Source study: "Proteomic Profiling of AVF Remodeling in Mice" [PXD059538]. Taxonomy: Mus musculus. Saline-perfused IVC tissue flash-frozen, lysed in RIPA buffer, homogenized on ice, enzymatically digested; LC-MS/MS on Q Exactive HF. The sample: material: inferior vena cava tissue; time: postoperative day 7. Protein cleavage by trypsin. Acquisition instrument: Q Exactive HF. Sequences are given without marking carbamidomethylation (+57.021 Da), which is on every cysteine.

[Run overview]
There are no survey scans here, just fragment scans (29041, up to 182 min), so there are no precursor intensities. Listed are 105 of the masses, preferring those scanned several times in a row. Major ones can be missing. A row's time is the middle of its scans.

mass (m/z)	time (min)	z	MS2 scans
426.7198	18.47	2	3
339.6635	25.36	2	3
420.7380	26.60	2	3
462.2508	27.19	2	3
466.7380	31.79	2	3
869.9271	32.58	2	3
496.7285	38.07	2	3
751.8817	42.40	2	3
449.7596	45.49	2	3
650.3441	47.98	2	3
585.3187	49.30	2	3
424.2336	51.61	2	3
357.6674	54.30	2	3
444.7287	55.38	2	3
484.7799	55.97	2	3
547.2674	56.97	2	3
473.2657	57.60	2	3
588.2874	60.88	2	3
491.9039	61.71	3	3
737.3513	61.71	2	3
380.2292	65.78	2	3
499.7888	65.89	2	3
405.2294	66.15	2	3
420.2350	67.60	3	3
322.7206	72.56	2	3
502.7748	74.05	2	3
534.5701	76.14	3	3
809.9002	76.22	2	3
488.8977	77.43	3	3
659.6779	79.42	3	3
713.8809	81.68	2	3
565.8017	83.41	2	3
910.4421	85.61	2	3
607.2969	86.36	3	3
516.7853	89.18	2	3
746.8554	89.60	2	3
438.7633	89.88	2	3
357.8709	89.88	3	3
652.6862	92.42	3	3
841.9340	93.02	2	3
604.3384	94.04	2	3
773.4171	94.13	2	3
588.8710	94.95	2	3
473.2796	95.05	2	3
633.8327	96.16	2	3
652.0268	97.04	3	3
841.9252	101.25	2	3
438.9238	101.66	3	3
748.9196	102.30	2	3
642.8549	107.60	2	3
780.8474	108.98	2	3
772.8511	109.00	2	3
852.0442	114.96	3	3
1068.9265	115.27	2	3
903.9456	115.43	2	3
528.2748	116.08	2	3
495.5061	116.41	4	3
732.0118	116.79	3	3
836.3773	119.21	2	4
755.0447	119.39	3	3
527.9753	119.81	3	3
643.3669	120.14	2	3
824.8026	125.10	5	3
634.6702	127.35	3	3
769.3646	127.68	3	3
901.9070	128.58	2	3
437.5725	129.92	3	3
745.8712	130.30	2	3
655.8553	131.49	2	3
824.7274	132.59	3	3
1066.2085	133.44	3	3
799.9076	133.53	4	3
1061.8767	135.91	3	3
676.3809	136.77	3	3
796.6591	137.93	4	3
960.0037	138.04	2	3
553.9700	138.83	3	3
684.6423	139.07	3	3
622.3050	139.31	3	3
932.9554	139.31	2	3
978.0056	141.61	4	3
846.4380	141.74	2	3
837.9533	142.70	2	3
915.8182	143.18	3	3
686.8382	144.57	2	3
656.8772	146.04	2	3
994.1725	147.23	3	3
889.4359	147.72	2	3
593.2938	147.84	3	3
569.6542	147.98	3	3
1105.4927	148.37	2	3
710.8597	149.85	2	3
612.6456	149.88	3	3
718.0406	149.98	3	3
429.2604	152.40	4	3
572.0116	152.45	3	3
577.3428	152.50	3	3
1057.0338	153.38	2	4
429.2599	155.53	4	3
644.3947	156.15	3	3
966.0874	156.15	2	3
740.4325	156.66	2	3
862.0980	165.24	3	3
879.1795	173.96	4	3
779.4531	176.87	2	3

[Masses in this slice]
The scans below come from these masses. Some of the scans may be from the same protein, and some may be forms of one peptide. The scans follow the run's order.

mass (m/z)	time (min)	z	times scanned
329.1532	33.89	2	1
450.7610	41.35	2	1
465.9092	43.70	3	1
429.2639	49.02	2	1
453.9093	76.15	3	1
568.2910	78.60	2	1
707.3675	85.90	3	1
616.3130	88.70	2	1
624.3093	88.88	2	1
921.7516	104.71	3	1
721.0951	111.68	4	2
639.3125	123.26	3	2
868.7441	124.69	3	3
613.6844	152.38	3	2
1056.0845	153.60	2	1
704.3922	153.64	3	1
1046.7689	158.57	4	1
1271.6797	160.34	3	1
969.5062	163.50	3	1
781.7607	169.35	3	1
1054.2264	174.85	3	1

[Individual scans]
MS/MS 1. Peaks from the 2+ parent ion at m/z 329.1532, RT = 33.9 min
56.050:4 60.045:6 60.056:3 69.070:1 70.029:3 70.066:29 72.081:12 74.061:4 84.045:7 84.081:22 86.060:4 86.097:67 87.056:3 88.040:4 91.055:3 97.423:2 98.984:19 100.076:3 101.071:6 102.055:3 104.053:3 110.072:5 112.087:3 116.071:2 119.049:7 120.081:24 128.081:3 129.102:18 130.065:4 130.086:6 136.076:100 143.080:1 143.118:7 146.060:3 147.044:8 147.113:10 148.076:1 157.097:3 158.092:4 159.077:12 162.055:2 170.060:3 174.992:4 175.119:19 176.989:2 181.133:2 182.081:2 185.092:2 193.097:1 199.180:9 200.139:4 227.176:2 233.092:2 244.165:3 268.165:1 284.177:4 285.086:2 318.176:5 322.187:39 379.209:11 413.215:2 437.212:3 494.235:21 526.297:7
ID: none found

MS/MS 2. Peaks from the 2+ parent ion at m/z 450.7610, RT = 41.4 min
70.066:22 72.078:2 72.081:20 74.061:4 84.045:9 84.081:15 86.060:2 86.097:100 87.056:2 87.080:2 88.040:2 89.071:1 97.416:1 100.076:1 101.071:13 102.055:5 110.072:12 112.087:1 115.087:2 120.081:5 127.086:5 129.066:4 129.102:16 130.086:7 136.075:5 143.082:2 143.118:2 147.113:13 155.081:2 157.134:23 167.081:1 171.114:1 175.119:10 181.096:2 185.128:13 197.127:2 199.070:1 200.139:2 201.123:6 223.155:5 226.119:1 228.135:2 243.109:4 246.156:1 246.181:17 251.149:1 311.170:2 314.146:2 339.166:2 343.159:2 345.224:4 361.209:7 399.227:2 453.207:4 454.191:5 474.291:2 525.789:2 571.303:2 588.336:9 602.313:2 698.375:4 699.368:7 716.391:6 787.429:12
ID: LAQNIDVK
Match confidence: secure
Could also be: nothing close
Protein: Ubiquitin-associated and SH3 domain-containing protein B (Ubash3b, Q8BGG7)
Peak assignments: 86.097 is imm. L/I, 157.134 is a2, 72.081 is imm. V, 246.181 is y2, 129.102 is y1-H2O, 84.081 is imm. K-NH3, 101.071 is imm. Q, 147.113 is y1, 185.128 is b2, 787.429 is y7, 84.045 is imm. Q-NH3, 588.336 is y5, 130.086 is y1-NH3, 699.368 is y6-NH3, 361.209 is y3, 716.391 is y6, 698.375 is y6-H2O, 243.109 is internal QN, 228.135 is internal NI, 314.146 is internal AQN, 474.291 is y4, 571.303 is y5-NH3, 343.159 is internal NID, 88.040 is imm. D, 87.056 is imm. N, 200.139 is internal NI-CO

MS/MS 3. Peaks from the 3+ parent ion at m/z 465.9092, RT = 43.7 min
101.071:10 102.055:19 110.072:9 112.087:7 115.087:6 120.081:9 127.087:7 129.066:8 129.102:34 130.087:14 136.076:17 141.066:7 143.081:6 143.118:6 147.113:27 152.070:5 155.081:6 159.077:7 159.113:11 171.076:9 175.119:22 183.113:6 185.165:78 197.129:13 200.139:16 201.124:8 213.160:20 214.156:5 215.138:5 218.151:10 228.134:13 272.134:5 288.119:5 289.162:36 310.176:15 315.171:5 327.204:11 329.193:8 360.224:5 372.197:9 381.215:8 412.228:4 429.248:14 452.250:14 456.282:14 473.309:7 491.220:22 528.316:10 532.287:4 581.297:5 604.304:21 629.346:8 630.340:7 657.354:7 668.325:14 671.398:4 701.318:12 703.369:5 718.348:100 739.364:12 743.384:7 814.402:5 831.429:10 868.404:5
ID: KNSVVEASEAAYK
Match confidence: secure
Could also be: nothing close
Protein: 14-3-3 protein eta (Ywhah, P68510)
Peak assignments: 129.102 is y1-H2O, 147.113 is y1, 102.055 is imm. E, 136.076 is imm. Y, 310.176 is y2, 429.248 is b4, 452.250 is y4, 668.325 is y6, 130.087 is y1-NH3, 739.364 is y7, 528.316 is b5, 381.215 is y3, 657.354 is b6, 581.297 is y5, 868.404 is y8

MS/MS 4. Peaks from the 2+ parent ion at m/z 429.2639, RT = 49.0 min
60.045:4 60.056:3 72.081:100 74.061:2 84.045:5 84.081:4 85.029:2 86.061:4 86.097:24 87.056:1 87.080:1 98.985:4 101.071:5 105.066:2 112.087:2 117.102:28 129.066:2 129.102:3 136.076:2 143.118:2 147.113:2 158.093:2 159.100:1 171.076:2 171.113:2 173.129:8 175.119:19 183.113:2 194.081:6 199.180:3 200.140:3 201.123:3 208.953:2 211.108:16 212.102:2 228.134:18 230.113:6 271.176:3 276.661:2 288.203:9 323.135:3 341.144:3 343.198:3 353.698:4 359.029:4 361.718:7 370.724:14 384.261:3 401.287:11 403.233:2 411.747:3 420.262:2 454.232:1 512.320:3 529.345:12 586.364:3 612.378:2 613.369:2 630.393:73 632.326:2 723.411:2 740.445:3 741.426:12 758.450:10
ID: VQTQLLR
Match confidence: secure
Could also be: nothing close
Protein: Integrin alpha-IIb (Itga2b, Q9QUM0)
Peak assignments: 72.081 is imm. V, 630.393 is y5, 86.097 is imm. L/I, 175.119 is y1, 228.134 is b2, 211.108 is b2-NH3, 370.724 is y6-H2O++, 529.345 is y4, 741.426 is y6-NH3, 401.287 is y3, 758.450 is y6, 288.203 is y2, 230.113 is internal QT, 101.071 is imm. Q, 84.045 is imm. Q-NH3, 740.445 is y6-H2O, 512.320 is y4-NH3, 343.198 is internal TQL, 200.140 is a2, 271.176 is y2-NH3, 384.261 is y3-NH3, 613.369 is y5-NH3, 612.378 is y5-H2O, 212.102 is internal QT-H2O, 74.061 is imm. T, 158.093 is y1-NH3, 112.087 is imm. R-NH3, 420.262 is p-H2O++

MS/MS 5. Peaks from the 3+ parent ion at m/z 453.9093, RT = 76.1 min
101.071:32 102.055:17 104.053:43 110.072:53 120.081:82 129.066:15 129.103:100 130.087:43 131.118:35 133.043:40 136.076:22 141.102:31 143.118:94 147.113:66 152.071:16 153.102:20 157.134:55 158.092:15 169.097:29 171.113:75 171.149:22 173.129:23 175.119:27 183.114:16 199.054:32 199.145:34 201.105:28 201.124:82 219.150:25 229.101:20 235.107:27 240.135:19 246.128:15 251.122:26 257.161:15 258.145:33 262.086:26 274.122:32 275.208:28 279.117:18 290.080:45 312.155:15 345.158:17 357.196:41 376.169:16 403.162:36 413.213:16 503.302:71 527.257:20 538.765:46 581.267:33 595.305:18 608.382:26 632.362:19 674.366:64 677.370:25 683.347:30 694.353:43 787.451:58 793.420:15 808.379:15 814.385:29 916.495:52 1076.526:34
ID: VALCELGNPMKK
Match confidence: secure
Could also be: nothing close
Protein: Integrin alpha-IIb (Itga2b, Q9QUM0)
Peak assignments: 129.103 is y1-H2O, 143.118 is a2, 171.113 is b2, 503.302 is y4, 147.113 is y1, 674.366 is y6, 787.451 is y7, 916.495 is y8, 538.765 is y9++, 130.087 is y1-NH3, 104.053 is imm. M, 357.196 is internal PMK, 133.043 is imm. C(cam), 1076.526 is y9, 275.208 is y2, 153.102 is b2-H2O, 595.305 is y10++, 102.055 is imm. E, 345.158 is internal ALC

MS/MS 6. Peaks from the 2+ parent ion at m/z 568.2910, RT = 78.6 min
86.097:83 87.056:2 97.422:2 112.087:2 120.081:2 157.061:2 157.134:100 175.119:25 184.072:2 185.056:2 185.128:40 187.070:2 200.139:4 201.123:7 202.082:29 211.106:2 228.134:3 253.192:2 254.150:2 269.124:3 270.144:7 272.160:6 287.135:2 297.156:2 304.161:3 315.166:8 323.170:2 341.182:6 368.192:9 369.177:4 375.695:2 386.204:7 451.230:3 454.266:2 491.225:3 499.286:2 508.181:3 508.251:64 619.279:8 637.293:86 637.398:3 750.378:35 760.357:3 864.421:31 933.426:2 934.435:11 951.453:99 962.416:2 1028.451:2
ID: ALSNIEGFER
Match confidence: secure
Could also be: nothing close
Protein: Integrin alpha-IIb (Itga2b, Q9QUM0)
Peak assignments: 157.134 is a2, 951.453 is y8, 637.293 is y5, 86.097 is imm. L/I, 508.251 is y4, 185.128 is b2, 750.378 is y6, 864.421 is y7, 202.082 is internal SN, 175.119 is y1, 934.435 is y8-NH3, 368.192 is b4-H2O, 315.166 is internal LSN, 619.279 is y5-H2O, 386.204 is b4, 201.123 is internal LS, 272.160 is b3, 200.139 is internal NI-CO, 369.177 is b4-NH3, 451.230 is y3, 304.161 is y2, 228.134 is internal NI, 491.225 is y4-NH3, 287.135 is y2-NH3, 499.286 is b5, 87.056 is imm. N, 254.150 is b3-H2O, 120.081 is imm. F, 112.087 is imm. R-NH3, 187.070 is internal EG, 297.156 is internal LSN-H2O, 184.072 is internal SN-H2O, 375.695 is y6++

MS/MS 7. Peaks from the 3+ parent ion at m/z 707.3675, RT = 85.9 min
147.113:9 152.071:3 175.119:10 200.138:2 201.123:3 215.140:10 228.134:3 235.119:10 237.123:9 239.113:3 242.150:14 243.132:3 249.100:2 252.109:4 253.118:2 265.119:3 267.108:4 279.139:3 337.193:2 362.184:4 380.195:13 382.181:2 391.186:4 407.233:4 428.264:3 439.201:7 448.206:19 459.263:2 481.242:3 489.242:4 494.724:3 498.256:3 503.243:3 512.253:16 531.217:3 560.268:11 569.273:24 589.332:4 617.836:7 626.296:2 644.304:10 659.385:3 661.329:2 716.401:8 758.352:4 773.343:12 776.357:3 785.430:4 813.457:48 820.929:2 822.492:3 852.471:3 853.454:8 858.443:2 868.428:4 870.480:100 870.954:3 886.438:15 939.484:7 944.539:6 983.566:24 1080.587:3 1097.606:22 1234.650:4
ID: LEHTYELHNIGPGTVNGLR
Match confidence: secure
Could also be: nothing close
Protein: Integrin alpha-IIb (Itga2b, Q9QUM0)
Peak assignments: 870.480 is y9, 813.457 is y8, 983.566 is y10, 569.273 is b9++, 1097.606 is y11, 512.253 is b8++, 886.438 is b7, 380.195 is b3, 773.343 is b6, 560.268 is b9-H2O++, 215.140 is a2, 644.304 is b5, 175.119 is y1, 237.123 is internal TY-CO, 716.401 is y7, 853.454 is y9-NH3, 617.836 is y12++, 939.484 is y17++, 407.233 is y8++, 362.184 is b3-H2O, 252.109 is internal HN, 1234.650 is y12, 267.108 is internal EH, 868.428 is b7-H2O, 228.134 is internal NI, 852.471 is y9-H2O, 243.132 is b2, 531.217 is internal EHTY, 659.385 is y6, 870.954 is y16++, 265.119 is internal TY, 481.242 is b4, 503.243 is b8-H2O++, 1080.587 is y11-NH3, 201.123 is internal TV, 239.113 is internal HT, 459.263 is y4, 626.296 is b5-H2O, 200.138 is internal NI-CO, 249.100 is internal EH-H2O

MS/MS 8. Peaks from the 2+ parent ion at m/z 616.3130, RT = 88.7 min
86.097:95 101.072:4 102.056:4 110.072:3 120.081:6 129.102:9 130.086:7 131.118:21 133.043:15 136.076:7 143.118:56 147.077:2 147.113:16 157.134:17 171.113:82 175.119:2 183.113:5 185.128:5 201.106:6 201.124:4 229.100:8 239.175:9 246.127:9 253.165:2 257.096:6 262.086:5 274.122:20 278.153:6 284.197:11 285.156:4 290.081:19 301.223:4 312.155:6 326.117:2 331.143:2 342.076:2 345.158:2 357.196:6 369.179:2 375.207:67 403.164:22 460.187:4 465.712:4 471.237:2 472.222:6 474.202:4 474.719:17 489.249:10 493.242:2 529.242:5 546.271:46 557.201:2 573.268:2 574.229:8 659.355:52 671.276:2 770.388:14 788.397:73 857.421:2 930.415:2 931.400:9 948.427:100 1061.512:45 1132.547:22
Relative to scan 5, the neutral mass is about 128.09 Da lighter. Recurring here: scan 5's b2 and y1. Shifted by that mass: scan 5's y4 to 375.207 (y3 here), y6 to 546.271 (y5 here), y7 to 659.355 (y6 here), y8 to 788.397 (y7 here), y9 to 948.427 (y8 here).
ID: VALCELGNPMK
Match confidence: secure
Could also be: nothing close
Protein: Integrin alpha-IIb (Itga2b, Q9QUM0)
Peak assignments: 948.427 is y8, 86.097 is imm. L/I, 171.113 is b2, 788.397 is y7, 375.207 is y3, 143.118 is a2, 659.355 is y6, 546.271 is y5, 1061.512 is y9, 403.164 is internal LCE, 1132.547 is y10, 274.122 is internal LC, 290.081 is internal CE, 157.134 is internal AL-CO, 474.719 is y8++, 147.113 is y1, 133.043 is imm. C(cam), 770.388 is y7-H2O, 284.197 is b3, 489.249 is y4, 129.102 is y1-H2O, 931.400 is y8-NH3, 246.127 is internal LC-CO, 229.100 is internal PM, 130.086 is y1-NH3, 472.222 is y4-NH3, 278.153 is y2, 201.106 is internal PM-CO, 357.196 is y3-H2O, 529.242 is y5-NH3, 185.128 is internal AL, 262.086 is internal CE-CO, 465.712 is y8-H2O++, 460.187 is internal CELG, 285.156 is internal LGN, 474.202 is internal ALCE, 102.056 is imm. E, 573.268 is b5, 930.415 is y8-H2O, 345.158 is internal ALC, 471.237 is y4-H2O, 857.421 is b8

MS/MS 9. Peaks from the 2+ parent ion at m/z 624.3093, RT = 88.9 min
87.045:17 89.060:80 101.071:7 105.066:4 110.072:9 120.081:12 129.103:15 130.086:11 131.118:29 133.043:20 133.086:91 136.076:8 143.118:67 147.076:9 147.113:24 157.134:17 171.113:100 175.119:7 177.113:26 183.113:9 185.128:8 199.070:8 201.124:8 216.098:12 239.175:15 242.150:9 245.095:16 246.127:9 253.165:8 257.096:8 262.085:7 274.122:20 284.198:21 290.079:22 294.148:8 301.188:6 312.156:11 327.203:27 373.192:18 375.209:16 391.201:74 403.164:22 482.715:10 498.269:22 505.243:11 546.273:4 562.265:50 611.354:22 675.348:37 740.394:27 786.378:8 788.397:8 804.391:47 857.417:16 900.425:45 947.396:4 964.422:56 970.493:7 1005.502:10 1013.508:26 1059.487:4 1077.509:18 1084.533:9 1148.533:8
Relative to scan 8, the neutral mass is about 15.99 Da heavier. The peaks in common include that scan's b2, b3, b8 and y1. Shifted by that mass: scan 8's y2 to 294.148, y3 to 391.201, y4 to 505.243, y5 to 562.265, y6 to 675.348.
ID: VALCELGNPM[Oxidation]K
Match confidence: secure
Could also be: nothing close
Protein: Integrin alpha-IIb (Itga2b, Q9QUM0)
Peak assignments: 171.113 is b2, 391.201 is y3, 143.118 is a2, 964.422 is y8, 562.265 is y5, 804.391 is y7, 900.425 is y8-CH4SO, 675.348 is y6, 740.394 is y7-CH4SO, 327.203 is y3-CH4SO, 1013.508 is y9-CH4SO, 147.113 is y1, 403.164 is internal LCE, 290.079 is internal CE, 498.269 is y5-CH4SO, 611.354 is y6-CH4SO, 284.198 is b3, 274.122 is internal LC, 133.043 is imm. C(cam), 1077.509 is y9, 373.192 is y3-H2O, 157.134 is internal AL-CO, 245.095 is internal PM[Oxidation], 857.417 is b8, 129.103 is y1-H2O, 505.243 is y4, 130.086 is y1-NH3, 482.715 is y8++, 246.127 is internal LC-CO, 1148.533 is y10, 786.378 is y7-H2O, 185.128 is internal AL, 294.148 is y2, 262.085 is internal CE-CO, 947.396 is y8-NH3, 1059.487 is y9-H2O

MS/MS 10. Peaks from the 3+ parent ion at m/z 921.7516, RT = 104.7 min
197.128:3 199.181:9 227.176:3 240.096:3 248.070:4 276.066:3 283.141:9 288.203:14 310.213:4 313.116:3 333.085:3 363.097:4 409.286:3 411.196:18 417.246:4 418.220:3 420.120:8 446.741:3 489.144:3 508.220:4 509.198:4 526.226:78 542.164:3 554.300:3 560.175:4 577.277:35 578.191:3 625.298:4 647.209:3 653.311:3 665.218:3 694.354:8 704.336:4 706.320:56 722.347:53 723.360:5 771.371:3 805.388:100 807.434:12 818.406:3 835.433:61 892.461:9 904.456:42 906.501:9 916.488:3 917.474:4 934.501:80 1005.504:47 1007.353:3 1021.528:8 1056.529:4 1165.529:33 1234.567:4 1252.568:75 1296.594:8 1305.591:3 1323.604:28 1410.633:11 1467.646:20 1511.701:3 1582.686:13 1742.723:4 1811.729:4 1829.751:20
ID: PGQQDPVLVSCDGSASCTVVECELR
Match confidence: secure
Could also be: nothing close
Protein: Integrin alpha-IIb (Itga2b, Q9QUM0)
Peak assignments: 805.388 is y6, 934.501 is b9, 526.226 is b5, 1252.568 is y10, 835.433 is b8, 706.320 is y5, 722.347 is b7, 1005.504 is y8, 904.456 is y7, 577.277 is y4, 1165.529 is y9, 1323.604 is y11, 1467.646 is y13, 1829.751 is y16, 411.196 is b4, 288.203 is y2, 1582.686 is y14, 807.434 is a8, 1410.633 is y12, 906.501 is a9, 283.141 is b3, 1296.594 is b12, 1021.528 is b10, 694.354 is a7, 420.120 is internal SCDG, 363.097 is internal SCD, 417.246 is y3, 1811.729 is y16-H2O, 1742.723 is y15, 917.474 is b9-NH3, 310.213 is internal PVL, 509.198 is b5-NH3, 508.220 is b5-H2O, 248.070 is internal SC, 704.336 is b7-H2O, 1234.567 is y10-H2O, 818.406 is b8-NH3, 333.085 is internal CDG, 1305.591 is y11-H2O, 276.066 is internal CD, 197.128 is internal PV, 916.488 is b9-H2O

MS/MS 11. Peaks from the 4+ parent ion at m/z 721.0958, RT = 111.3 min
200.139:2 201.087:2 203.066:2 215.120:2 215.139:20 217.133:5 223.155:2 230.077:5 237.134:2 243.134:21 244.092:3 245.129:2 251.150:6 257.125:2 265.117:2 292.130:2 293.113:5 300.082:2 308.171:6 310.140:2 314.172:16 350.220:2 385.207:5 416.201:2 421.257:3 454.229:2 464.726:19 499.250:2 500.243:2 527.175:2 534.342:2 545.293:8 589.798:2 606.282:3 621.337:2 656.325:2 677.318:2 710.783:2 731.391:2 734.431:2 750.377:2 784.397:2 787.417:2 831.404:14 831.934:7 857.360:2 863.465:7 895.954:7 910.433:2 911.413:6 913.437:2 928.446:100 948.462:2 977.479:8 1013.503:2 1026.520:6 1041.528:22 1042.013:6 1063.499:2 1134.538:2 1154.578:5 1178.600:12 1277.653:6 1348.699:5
ID: IEAANDGEGAYEAELAVHLPPGAHYMR
Match confidence: secure
Could also be: nothing close
Protein: Integrin alpha-IIb (Itga2b, Q9QUM0)
Peak assignments: 928.446 is y8, 1041.528 is y9, 243.134 is b2, 215.139 is a2, 464.726 is y8++, 314.172 is b3, 1178.600 is y10, 895.954 is y16++, 1277.653 is y11, 251.150 is internal HL, 911.413 is y8-NH3, 308.171 is internal AVH, 293.113 is internal YE, 385.207 is b4, 1348.699 is y12, 230.077 is internal ND, 421.257 is internal LAVH, 244.092 is internal GEG, 606.282 is y4, 201.087 is internal EA, 350.220 is internal VHL, 223.155 is internal HL-CO, 677.318 is y5, 499.250 is b5, 257.125 is internal AAN, 265.117 is internal YE-CO, 416.201 is y7++, 731.391 is y13++, 237.134 is internal VH, 1134.538 is y21++, 857.360 is b9, 292.130 is internal GAY, 589.798 is y10++

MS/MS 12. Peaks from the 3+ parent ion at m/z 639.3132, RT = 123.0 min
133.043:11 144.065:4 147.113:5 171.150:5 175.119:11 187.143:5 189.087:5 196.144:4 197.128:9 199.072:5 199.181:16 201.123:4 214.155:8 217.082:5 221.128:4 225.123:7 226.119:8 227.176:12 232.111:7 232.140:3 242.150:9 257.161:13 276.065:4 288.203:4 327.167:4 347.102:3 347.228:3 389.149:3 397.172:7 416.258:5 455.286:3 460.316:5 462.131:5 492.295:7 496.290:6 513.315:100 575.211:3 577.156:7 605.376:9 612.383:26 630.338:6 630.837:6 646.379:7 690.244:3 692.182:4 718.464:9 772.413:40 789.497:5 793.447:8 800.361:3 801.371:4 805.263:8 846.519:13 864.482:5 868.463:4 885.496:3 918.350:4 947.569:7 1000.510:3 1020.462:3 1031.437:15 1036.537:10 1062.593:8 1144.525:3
ID: IILDCGEDDLCVPQLR
Match confidence: secure
Could also be: nothing close
Protein: Integrin alpha-IIb (Itga2b, Q9QUM0)
Peak assignments: 513.315 is y4, 772.413 is y6, 612.383 is y5, 199.181 is a2, 1031.437 is b9, 257.161 is y4++, 227.176 is b2, 175.119 is y1, 133.043 is imm. C(cam), 242.150 is internal QL, 197.128 is internal VP, 214.155 is internal QL-CO, 226.119 is internal PQ, 496.290 is y4-NH3, 416.258 is y3, 462.131 is internal DCGE, 868.463 is y7-NH3, 288.203 is y2, 276.065 is internal DC, 885.496 is y7, 389.149 is internal LDC, 347.102 is internal CGE, 455.286 is b4, 1144.525 is b10

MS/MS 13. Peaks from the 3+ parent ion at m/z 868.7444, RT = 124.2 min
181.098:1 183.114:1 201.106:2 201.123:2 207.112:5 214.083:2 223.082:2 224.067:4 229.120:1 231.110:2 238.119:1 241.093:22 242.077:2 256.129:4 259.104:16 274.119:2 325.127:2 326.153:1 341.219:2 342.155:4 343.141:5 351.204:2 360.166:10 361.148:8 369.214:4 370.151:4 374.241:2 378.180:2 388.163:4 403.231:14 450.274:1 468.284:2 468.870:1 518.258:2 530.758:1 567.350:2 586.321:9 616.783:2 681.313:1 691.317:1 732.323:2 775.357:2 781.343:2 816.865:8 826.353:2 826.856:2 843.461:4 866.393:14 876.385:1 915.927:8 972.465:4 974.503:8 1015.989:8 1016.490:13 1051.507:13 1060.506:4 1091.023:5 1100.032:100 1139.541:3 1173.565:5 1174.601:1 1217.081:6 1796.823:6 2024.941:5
ID: GNSFPASLVVAAEEGDREQEDLDR
Match confidence: secure
Could also be: nothing close
Protein: Integrin alpha-IIb (Itga2b, Q9QUM0)
Peak assignments: 1100.032 is y20++, 241.093 is b3-H2O, 259.104 is b3, 403.231 is y3, 866.393 is y15++, 1051.507 is y19++, 1016.490 is y18++ isotope, 915.927 is y16++, 1015.989 is y18++, 816.865 is y14++, 1217.081 is y22++, 1173.565 is y21++, 1091.023 is y20-H2O++, 972.465 is y17++, 256.129 is internal PAS, 369.214 is internal PASL, 1060.506 is y8, 388.163 is b4-H2O, 468.284 is internal PASLV, 518.258 is y4, 231.110 is a3, 775.357 is y6, 781.343 is y13++, 341.219 is internal VVAA, 567.350 is internal PASLVV, 201.123 is internal SL, 616.783 is y10++, 242.077 is b3-NH3, 238.119 is internal PAS-H2O, 183.114 is internal SL-H2O, 530.758 is y8++, 229.120 is internal DL

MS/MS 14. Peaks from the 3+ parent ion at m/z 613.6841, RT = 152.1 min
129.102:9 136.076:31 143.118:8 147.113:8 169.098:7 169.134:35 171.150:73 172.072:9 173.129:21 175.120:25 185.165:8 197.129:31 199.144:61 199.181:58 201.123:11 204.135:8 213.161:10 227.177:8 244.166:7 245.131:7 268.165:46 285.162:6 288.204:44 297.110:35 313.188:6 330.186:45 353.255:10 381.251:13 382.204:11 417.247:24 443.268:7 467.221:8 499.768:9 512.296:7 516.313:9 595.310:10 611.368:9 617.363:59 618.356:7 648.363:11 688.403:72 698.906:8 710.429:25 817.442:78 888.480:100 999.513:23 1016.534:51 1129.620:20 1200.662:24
ID: VVMLPVAIQAEATVELR
Match confidence: secure
Could also be: nothing close
Protein: Integrin alpha-IIb (Itga2b, Q9QUM0)
Peak assignments: 888.480 is y8, 817.442 is y7, 171.150 is a2, 688.403 is y6, 199.144 is b2, 617.363 is y5, 1016.534 is y9, 268.165 is internal PVA, 330.186 is b3, 288.204 is y2, 169.134 is internal PV-CO, 197.129 is internal PV, 710.429 is b7, 175.120 is y1, 1200.662 is y11, 417.247 is y3, 999.513 is y9-NH3, 173.129 is internal TV-CO, 1129.620 is y10, 381.251 is internal LPVA, 201.123 is internal TV, 499.768 is y9-H2O++, 516.313 is y4, 245.131 is internal ML, 443.268 is b4, 313.188 is internal AIQ

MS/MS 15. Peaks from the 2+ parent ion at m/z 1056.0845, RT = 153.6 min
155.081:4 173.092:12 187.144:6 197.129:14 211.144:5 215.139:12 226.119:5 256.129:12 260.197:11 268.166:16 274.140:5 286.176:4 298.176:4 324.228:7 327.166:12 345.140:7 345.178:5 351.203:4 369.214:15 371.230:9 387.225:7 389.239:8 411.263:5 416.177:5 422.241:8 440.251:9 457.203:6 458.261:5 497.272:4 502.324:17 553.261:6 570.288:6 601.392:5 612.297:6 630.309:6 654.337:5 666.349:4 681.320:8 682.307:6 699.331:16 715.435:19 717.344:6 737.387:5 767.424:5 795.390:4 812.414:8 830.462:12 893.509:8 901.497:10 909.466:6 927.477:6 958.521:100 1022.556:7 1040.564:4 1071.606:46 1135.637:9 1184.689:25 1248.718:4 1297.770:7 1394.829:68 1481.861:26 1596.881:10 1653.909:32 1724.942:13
ID: LTATAGDSPLLIGADNVLELK
Match confidence: secure
Could also be: nothing close
Protein: Integrin alpha-IIb (Itga2b, Q9QUM0)
Peak assignments: 958.521 is y9, 1394.829 is y13, 1071.606 is y10, 1653.909 is y16, 1481.861 is y14, 1184.689 is y11, 715.435 is y6, 502.324 is y4, 268.166 is b3-H2O, 699.331 is b8-H2O, 369.214 is b4-H2O, 197.129 is b2-H2O, 1724.942 is y17, 215.139 is b2, 830.462 is y7, 256.129 is internal TAT-H2O, 173.092 is internal TA, 260.197 is y2, 901.497 is y8, 1596.881 is y15, 440.251 is b5-H2O, 371.230 is y3-H2O, 1135.637 is b12-H2O, 389.239 is y3, 1022.556 is b11-H2O, 387.225 is b4, 345.140 is internal TAGD, 324.228 is internal PLL, 1297.770 is y12, 187.144 is a2, 612.297 is b7-H2O, 717.344 is b8, 927.477 is b10, 909.466 is b10-H2O, 630.309 is b7, 345.178 is internal TATA, 274.140 is internal TAT, 411.263 is internal SPLL, 211.144 is internal PL, 601.392 is y5, 458.261 is b5, 1040.564 is b11, 286.176 is b3, 298.176 is internal SPL, 155.081 is internal TA-H2O, 497.272 is b6-H2O

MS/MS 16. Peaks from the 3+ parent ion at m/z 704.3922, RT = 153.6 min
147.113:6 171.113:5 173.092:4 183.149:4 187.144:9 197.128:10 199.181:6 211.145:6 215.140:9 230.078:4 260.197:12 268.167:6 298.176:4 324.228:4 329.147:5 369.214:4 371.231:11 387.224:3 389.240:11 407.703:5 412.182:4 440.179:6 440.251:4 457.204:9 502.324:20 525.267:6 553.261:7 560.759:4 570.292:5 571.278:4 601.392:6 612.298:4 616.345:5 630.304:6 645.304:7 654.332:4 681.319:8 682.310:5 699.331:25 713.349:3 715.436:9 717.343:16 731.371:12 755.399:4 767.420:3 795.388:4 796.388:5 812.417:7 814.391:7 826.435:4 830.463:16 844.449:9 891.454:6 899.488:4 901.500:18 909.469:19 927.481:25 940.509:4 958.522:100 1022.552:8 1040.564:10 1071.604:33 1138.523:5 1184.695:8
Same neutral mass as scan 15, at another charge and at about the same time. Recurring here: scan 15's y4, y5, y6, y7, y8, y9, y10 and y11.
ID: LTATAGDSPLLIGADNVLELK
Match confidence: secure
Could also be: nothing close
Protein: Integrin alpha-IIb (Itga2b, Q9QUM0)
Peak assignments: 958.522 is y9, 1071.604 is y10, 699.331 is b8-H2O, 927.481 is b10, 502.324 is y4, 909.469 is b10-H2O, 901.500 is y8, 830.463 is y7, 717.343 is b8, 260.197 is y2, 371.231 is y3-H2O, 389.240 is y3, 1040.564 is b11, 197.128 is b2-H2O, 215.140 is b2, 715.436 is y6, 187.144 is a2, 1022.552 is b11-H2O, 1184.695 is y11, 814.391 is b9, 601.392 is y5, 268.167 is b3-H2O, 147.113 is y1, 211.145 is internal PL, 630.304 is b7, 796.388 is b9-H2O, 329.147 is internal DNV, 171.113 is internal IG, 440.251 is b5-H2O, 324.228 is internal PLL, 230.078 is internal DN, 183.149 is internal PL-CO, 298.176 is internal SPL, 612.298 is b7-H2O, 369.214 is b4-H2O, 173.092 is internal TA, 940.509 is y9-H2O, 899.488 is a10, 387.224 is b4
Probable co-eluting peptide: VPWDFPPDTTLLDLQNNK [z=3] - 616.345 is y5, 645.304 is b5, 731.371 is y6, 844.449 is y7

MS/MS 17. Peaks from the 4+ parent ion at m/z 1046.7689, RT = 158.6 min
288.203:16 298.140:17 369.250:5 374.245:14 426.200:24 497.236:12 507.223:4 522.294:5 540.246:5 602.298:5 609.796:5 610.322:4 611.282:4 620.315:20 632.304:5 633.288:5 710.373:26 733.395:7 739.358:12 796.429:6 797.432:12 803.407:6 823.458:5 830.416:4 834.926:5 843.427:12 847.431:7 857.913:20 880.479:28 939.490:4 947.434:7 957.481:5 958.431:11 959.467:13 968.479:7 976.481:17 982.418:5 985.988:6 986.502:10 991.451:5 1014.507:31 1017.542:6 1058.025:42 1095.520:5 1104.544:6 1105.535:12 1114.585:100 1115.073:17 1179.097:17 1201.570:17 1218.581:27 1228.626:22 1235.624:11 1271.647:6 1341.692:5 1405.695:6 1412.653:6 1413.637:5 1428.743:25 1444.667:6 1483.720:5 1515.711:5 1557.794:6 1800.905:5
ID: IFLMDLNEQNPEAQALEISGGLDQESLNPHGISTFIDK
Match confidence: secure
Could also be: nothing close
Protein: Serum paraoxonase/lactonase 3 (Pon3, Q62087)
Peak assignments: 1114.585 is y10, 1058.025 is y20++, 1014.507 is y19++, 880.479 is y8, 1218.581 is b10, 710.373 is y6, 1428.743 is y13, 426.200 is internal PEAQ, 1228.626 is y11, 620.315 is b5, 1179.097 is y22++, 298.140 is internal PEA, 1201.570 is b10-NH3, 976.481 is b8, 374.245 is b3, 959.467 is b8-NH3, 843.427 is y15++, 497.236 is internal PEAQA, 1235.624 is y23++, 847.431 is b7, 733.395 is b6, 1104.544 is b9, 985.988 is y18++, 1017.542 is y9, 1557.794 is y14, 1444.667 is b12, 1800.905 is y16, 602.298 is b5-H2O, 522.294 is y4, 823.458 is y7, 1515.711 is b13, 1341.692 is y12, 957.481 is y17++, 834.926 is y15-NH3++, 1483.720 is y28++, 610.322 is internal PEAQAL, 830.416 is b7-NH3, 507.223 is internal FLMD

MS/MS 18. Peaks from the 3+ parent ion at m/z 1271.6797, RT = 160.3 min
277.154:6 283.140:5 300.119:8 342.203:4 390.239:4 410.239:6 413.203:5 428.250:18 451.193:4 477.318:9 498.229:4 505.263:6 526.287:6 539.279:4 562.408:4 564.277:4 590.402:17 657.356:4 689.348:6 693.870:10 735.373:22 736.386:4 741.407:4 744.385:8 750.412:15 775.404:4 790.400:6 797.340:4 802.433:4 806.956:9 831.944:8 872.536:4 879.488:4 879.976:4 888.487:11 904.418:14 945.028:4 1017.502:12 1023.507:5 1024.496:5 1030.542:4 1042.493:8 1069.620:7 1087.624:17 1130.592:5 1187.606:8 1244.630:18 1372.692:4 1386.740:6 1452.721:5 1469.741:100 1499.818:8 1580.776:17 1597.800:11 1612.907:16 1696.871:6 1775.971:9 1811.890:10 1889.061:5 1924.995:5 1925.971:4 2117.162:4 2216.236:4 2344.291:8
ID: LLIHIPGQSQPSDLLYILDVQPQGGLLCSTQPSPK
Match confidence: secure
Could also be: nothing close
Protein: Integrin alpha-IIb (Itga2b, Q9QUM0)
Peak assignments: 1469.741 is y14, 735.373 is y14++, 428.250 is y4, 1244.630 is y12, 1087.624 is b10, 590.402 is b5, 1580.776 is y15-NH3, 1612.907 is b15, 750.412 is b14++, 904.418 is y8, 1017.502 is y9, 888.487 is b16++, 1597.800 is y15, 693.870 is b13++, 1811.890 is y17, 806.956 is b15++, 477.318 is b4, 1775.971 is b16, 1499.818 is b14, 300.119 is internal PSD, 744.385 is y7, 2344.291 is b21, 1187.606 is y11, 1069.620 is b10-H2O, 1386.740 is b13, 277.154 is internal LY, 1696.871 is y16, 505.263 is internal DLLY, 410.239 is y4-H2O, 526.287 is internal PSDLL, 790.400 is y15-H2O++, 689.348 is internal PSDLLY, 1924.995 is y18, 1889.061 is b17, 413.203 is internal PSDL, 283.140 is internal PGQ, 1130.592 is y10, 1452.721 is y14-NH3, 872.536 is b8, 342.203 is internal DLL, 498.229 is internal PGQSQ, 879.976 is b16-NH3++, 945.028 is b17++, 657.356 is y6, 539.279 is y5-NH3, 2117.162 is b19, 1372.692 is y13, 879.488 is b16-H2O++, 390.239 is internal LLY, 562.408 is a5, 741.407 is b14-H2O++, 2216.236 is b20

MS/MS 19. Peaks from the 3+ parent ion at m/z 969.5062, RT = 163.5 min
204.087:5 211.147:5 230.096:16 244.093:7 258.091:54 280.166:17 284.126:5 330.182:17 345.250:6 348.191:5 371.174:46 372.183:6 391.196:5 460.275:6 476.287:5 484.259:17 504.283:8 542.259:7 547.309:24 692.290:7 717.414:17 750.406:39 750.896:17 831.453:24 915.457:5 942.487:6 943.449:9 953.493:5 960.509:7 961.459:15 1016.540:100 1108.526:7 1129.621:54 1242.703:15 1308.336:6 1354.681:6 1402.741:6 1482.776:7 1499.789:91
ID: GLYGINEDVFLSVPCILGQNGISDVVK
Match confidence: secure
Could also be: nothing close
Protein: L-lactate dehydrogenase A chain (Ldha, P06151)
Peak assignments: 1016.540 is y10, 1499.789 is y14, 1129.621 is y11, 258.091 is internal PC, 371.174 is internal PCI, 750.406 is y14++, 547.309 is y5, 831.453 is y8, 484.259 is internal PCIL, 717.414 is y7, 330.182 is internal FLS-H2O, 230.096 is internal PC-CO, 1242.703 is y12, 961.459 is b9, 943.449 is b9-H2O, 504.283 is b5, 1108.526 is b10, 244.093 is internal NE, 1482.776 is y14-NH3, 942.487 is y9-NH3, 345.250 is y3, 460.275 is y4, 1402.741 is y13, 391.196 is b4, 348.191 is internal FLS, 476.287 is a5

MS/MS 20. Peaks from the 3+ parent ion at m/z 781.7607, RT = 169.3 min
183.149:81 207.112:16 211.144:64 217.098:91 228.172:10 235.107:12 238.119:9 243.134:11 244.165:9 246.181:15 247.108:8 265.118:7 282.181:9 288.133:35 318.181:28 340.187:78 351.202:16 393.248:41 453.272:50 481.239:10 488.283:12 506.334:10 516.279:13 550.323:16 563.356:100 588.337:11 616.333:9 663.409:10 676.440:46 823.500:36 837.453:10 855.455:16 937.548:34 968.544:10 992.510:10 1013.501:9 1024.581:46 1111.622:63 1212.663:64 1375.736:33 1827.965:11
ID: FSAPLPLELYTSSNFIGLFVK
Match confidence: secure
Could also be: nothing close
Protein: Ubiquitin-associated and SH3 domain-containing protein B (Ubash3b, Q8BGG7)
Peak assignments: 563.356 is y5, 217.098 is b2-H2O, 183.149 is internal PL-CO, 340.187 is internal PLE, 1212.663 is y11, 211.144 is internal PL, 1111.622 is y10, 453.272 is internal LPLE, 1024.581 is y9, 676.440 is y6, 393.248 is y3, 823.500 is y7, 288.133 is b3-H2O, 937.548 is y8, 1375.736 is y12, 318.181 is internal FIG, 855.455 is b8, 207.112 is a2, 550.323 is internal PLPLE, 246.181 is y2, 516.279 is b5, 488.283 is a5, 235.107 is b2, 1827.965 is y16, 243.134 is internal LE, 968.544 is b9, 837.453 is b8-H2O, 228.172 is y2-H2O, 506.334 is y4, 663.409 is internal PLPLEL, 616.333 is internal PLELY, 282.181 is y5++, 247.108 is internal YT-H2O, 265.118 is internal YT

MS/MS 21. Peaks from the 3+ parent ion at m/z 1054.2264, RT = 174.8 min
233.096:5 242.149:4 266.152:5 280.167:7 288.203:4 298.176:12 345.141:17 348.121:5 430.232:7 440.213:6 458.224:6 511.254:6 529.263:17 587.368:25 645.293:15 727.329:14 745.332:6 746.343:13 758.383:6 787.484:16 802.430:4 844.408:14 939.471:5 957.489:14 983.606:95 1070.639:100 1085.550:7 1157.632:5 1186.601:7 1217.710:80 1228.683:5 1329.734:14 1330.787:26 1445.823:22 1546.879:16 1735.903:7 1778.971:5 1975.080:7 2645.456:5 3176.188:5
ID: SAADIASEVLQTPVTMTDLFSPVSIWLLR
Match confidence: secure
Could also be: nothing close
Protein: UDP-glucuronosyltransferase 1A7 (Ugt1a7, Q6ZQM8)
Peak assignments: 1070.639 is y9, 983.606 is y8, 1217.710 is y10, 1330.787 is y11, 587.368 is y4, 1445.823 is y12, 345.141 is b4, 529.263 is b6, 787.484 is y6, 1546.879 is y13, 645.293 is internal PVTMTD, 844.408 is b9, 957.489 is b10, 727.329 is b8-H2O, 298.176 is internal TPV, 1186.601 is b12, 1975.080 is y17, 430.232 is a5, 1085.550 is b11, 280.167 is internal TPV-H2O, 440.213 is b5-H2O, 745.332 is b8, 511.254 is b6-H2O, 458.224 is b5, 939.471 is b10-H2O, 233.096 is internal TM, 1778.971 is y15, 348.121 is internal MTD, 242.149 is internal LQ, 288.203 is y2

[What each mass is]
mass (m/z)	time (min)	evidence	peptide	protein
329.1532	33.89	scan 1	unassigned	-
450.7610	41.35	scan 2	LAQNIDVK	Ubash3b
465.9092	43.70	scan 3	KNSVVEASEAAYK	Ywhah
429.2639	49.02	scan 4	VQTQLLR	Itga2b
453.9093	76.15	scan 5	VALCELGNPMKK	Itga2b
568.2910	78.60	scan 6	ALSNIEGFER	Itga2b
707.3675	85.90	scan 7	LEHTYELHNIGPGTVNGLR	Itga2b
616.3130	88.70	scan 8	VALCELGNPMK	Itga2b
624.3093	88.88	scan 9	VALCELGNPM[Oxidation]K	Itga2b
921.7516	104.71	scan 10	PGQQDPVLVSCDGSASCTVVECELR	Itga2b
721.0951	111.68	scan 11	IEAANDGEGAYEAELAVHLPPGAHYMR	Itga2b
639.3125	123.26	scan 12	IILDCGEDDLCVPQLR	Itga2b
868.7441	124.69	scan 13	GNSFPASLVVAAEEGDREQEDLDR	Itga2b
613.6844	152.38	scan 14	VVMLPVAIQAEATVELR	Itga2b
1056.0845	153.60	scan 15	LTATAGDSPLLIGADNVLELK	Itga2b
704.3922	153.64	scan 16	LTATAGDSPLLIGADNVLELK	Itga2b
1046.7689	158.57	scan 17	IFLMDLNEQNPEAQALEISGGLDQESLNPHGISTFIDK	Pon3
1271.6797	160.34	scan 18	LLIHIPGQSQPSDLLYILDVQPQGGLLCSTQPSPK	Itga2b
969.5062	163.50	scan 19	GLYGINEDVFLSVPCILGQNGISDVVK	Ldha
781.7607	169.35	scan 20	FSAPLPLELYTSSNFIGLFVK	Ubash3b
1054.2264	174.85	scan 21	SAADIASEVLQTPVTMTDLFSPVSIWLLR	Ugt1a7

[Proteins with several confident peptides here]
- Scans 2 and 20: 2 peptides of Ubiquitin-associated and SH3 domain-containing protein B (Ubash3b, Q8BGG7). These scans cover residues 147-167 and 219-226 of its 638 residues.
- Scans 4, 5, 6, 7, 8, 9, 10, 11, 12, 13, 14, 15, 16 and 18: 12 peptides of Integrin alpha-IIb (Itga2b, Q9QUM0). These scans cover residues 628-701, 714-725, 765-805, 810-863, 895-919 and 977-983 of its 1033 residues.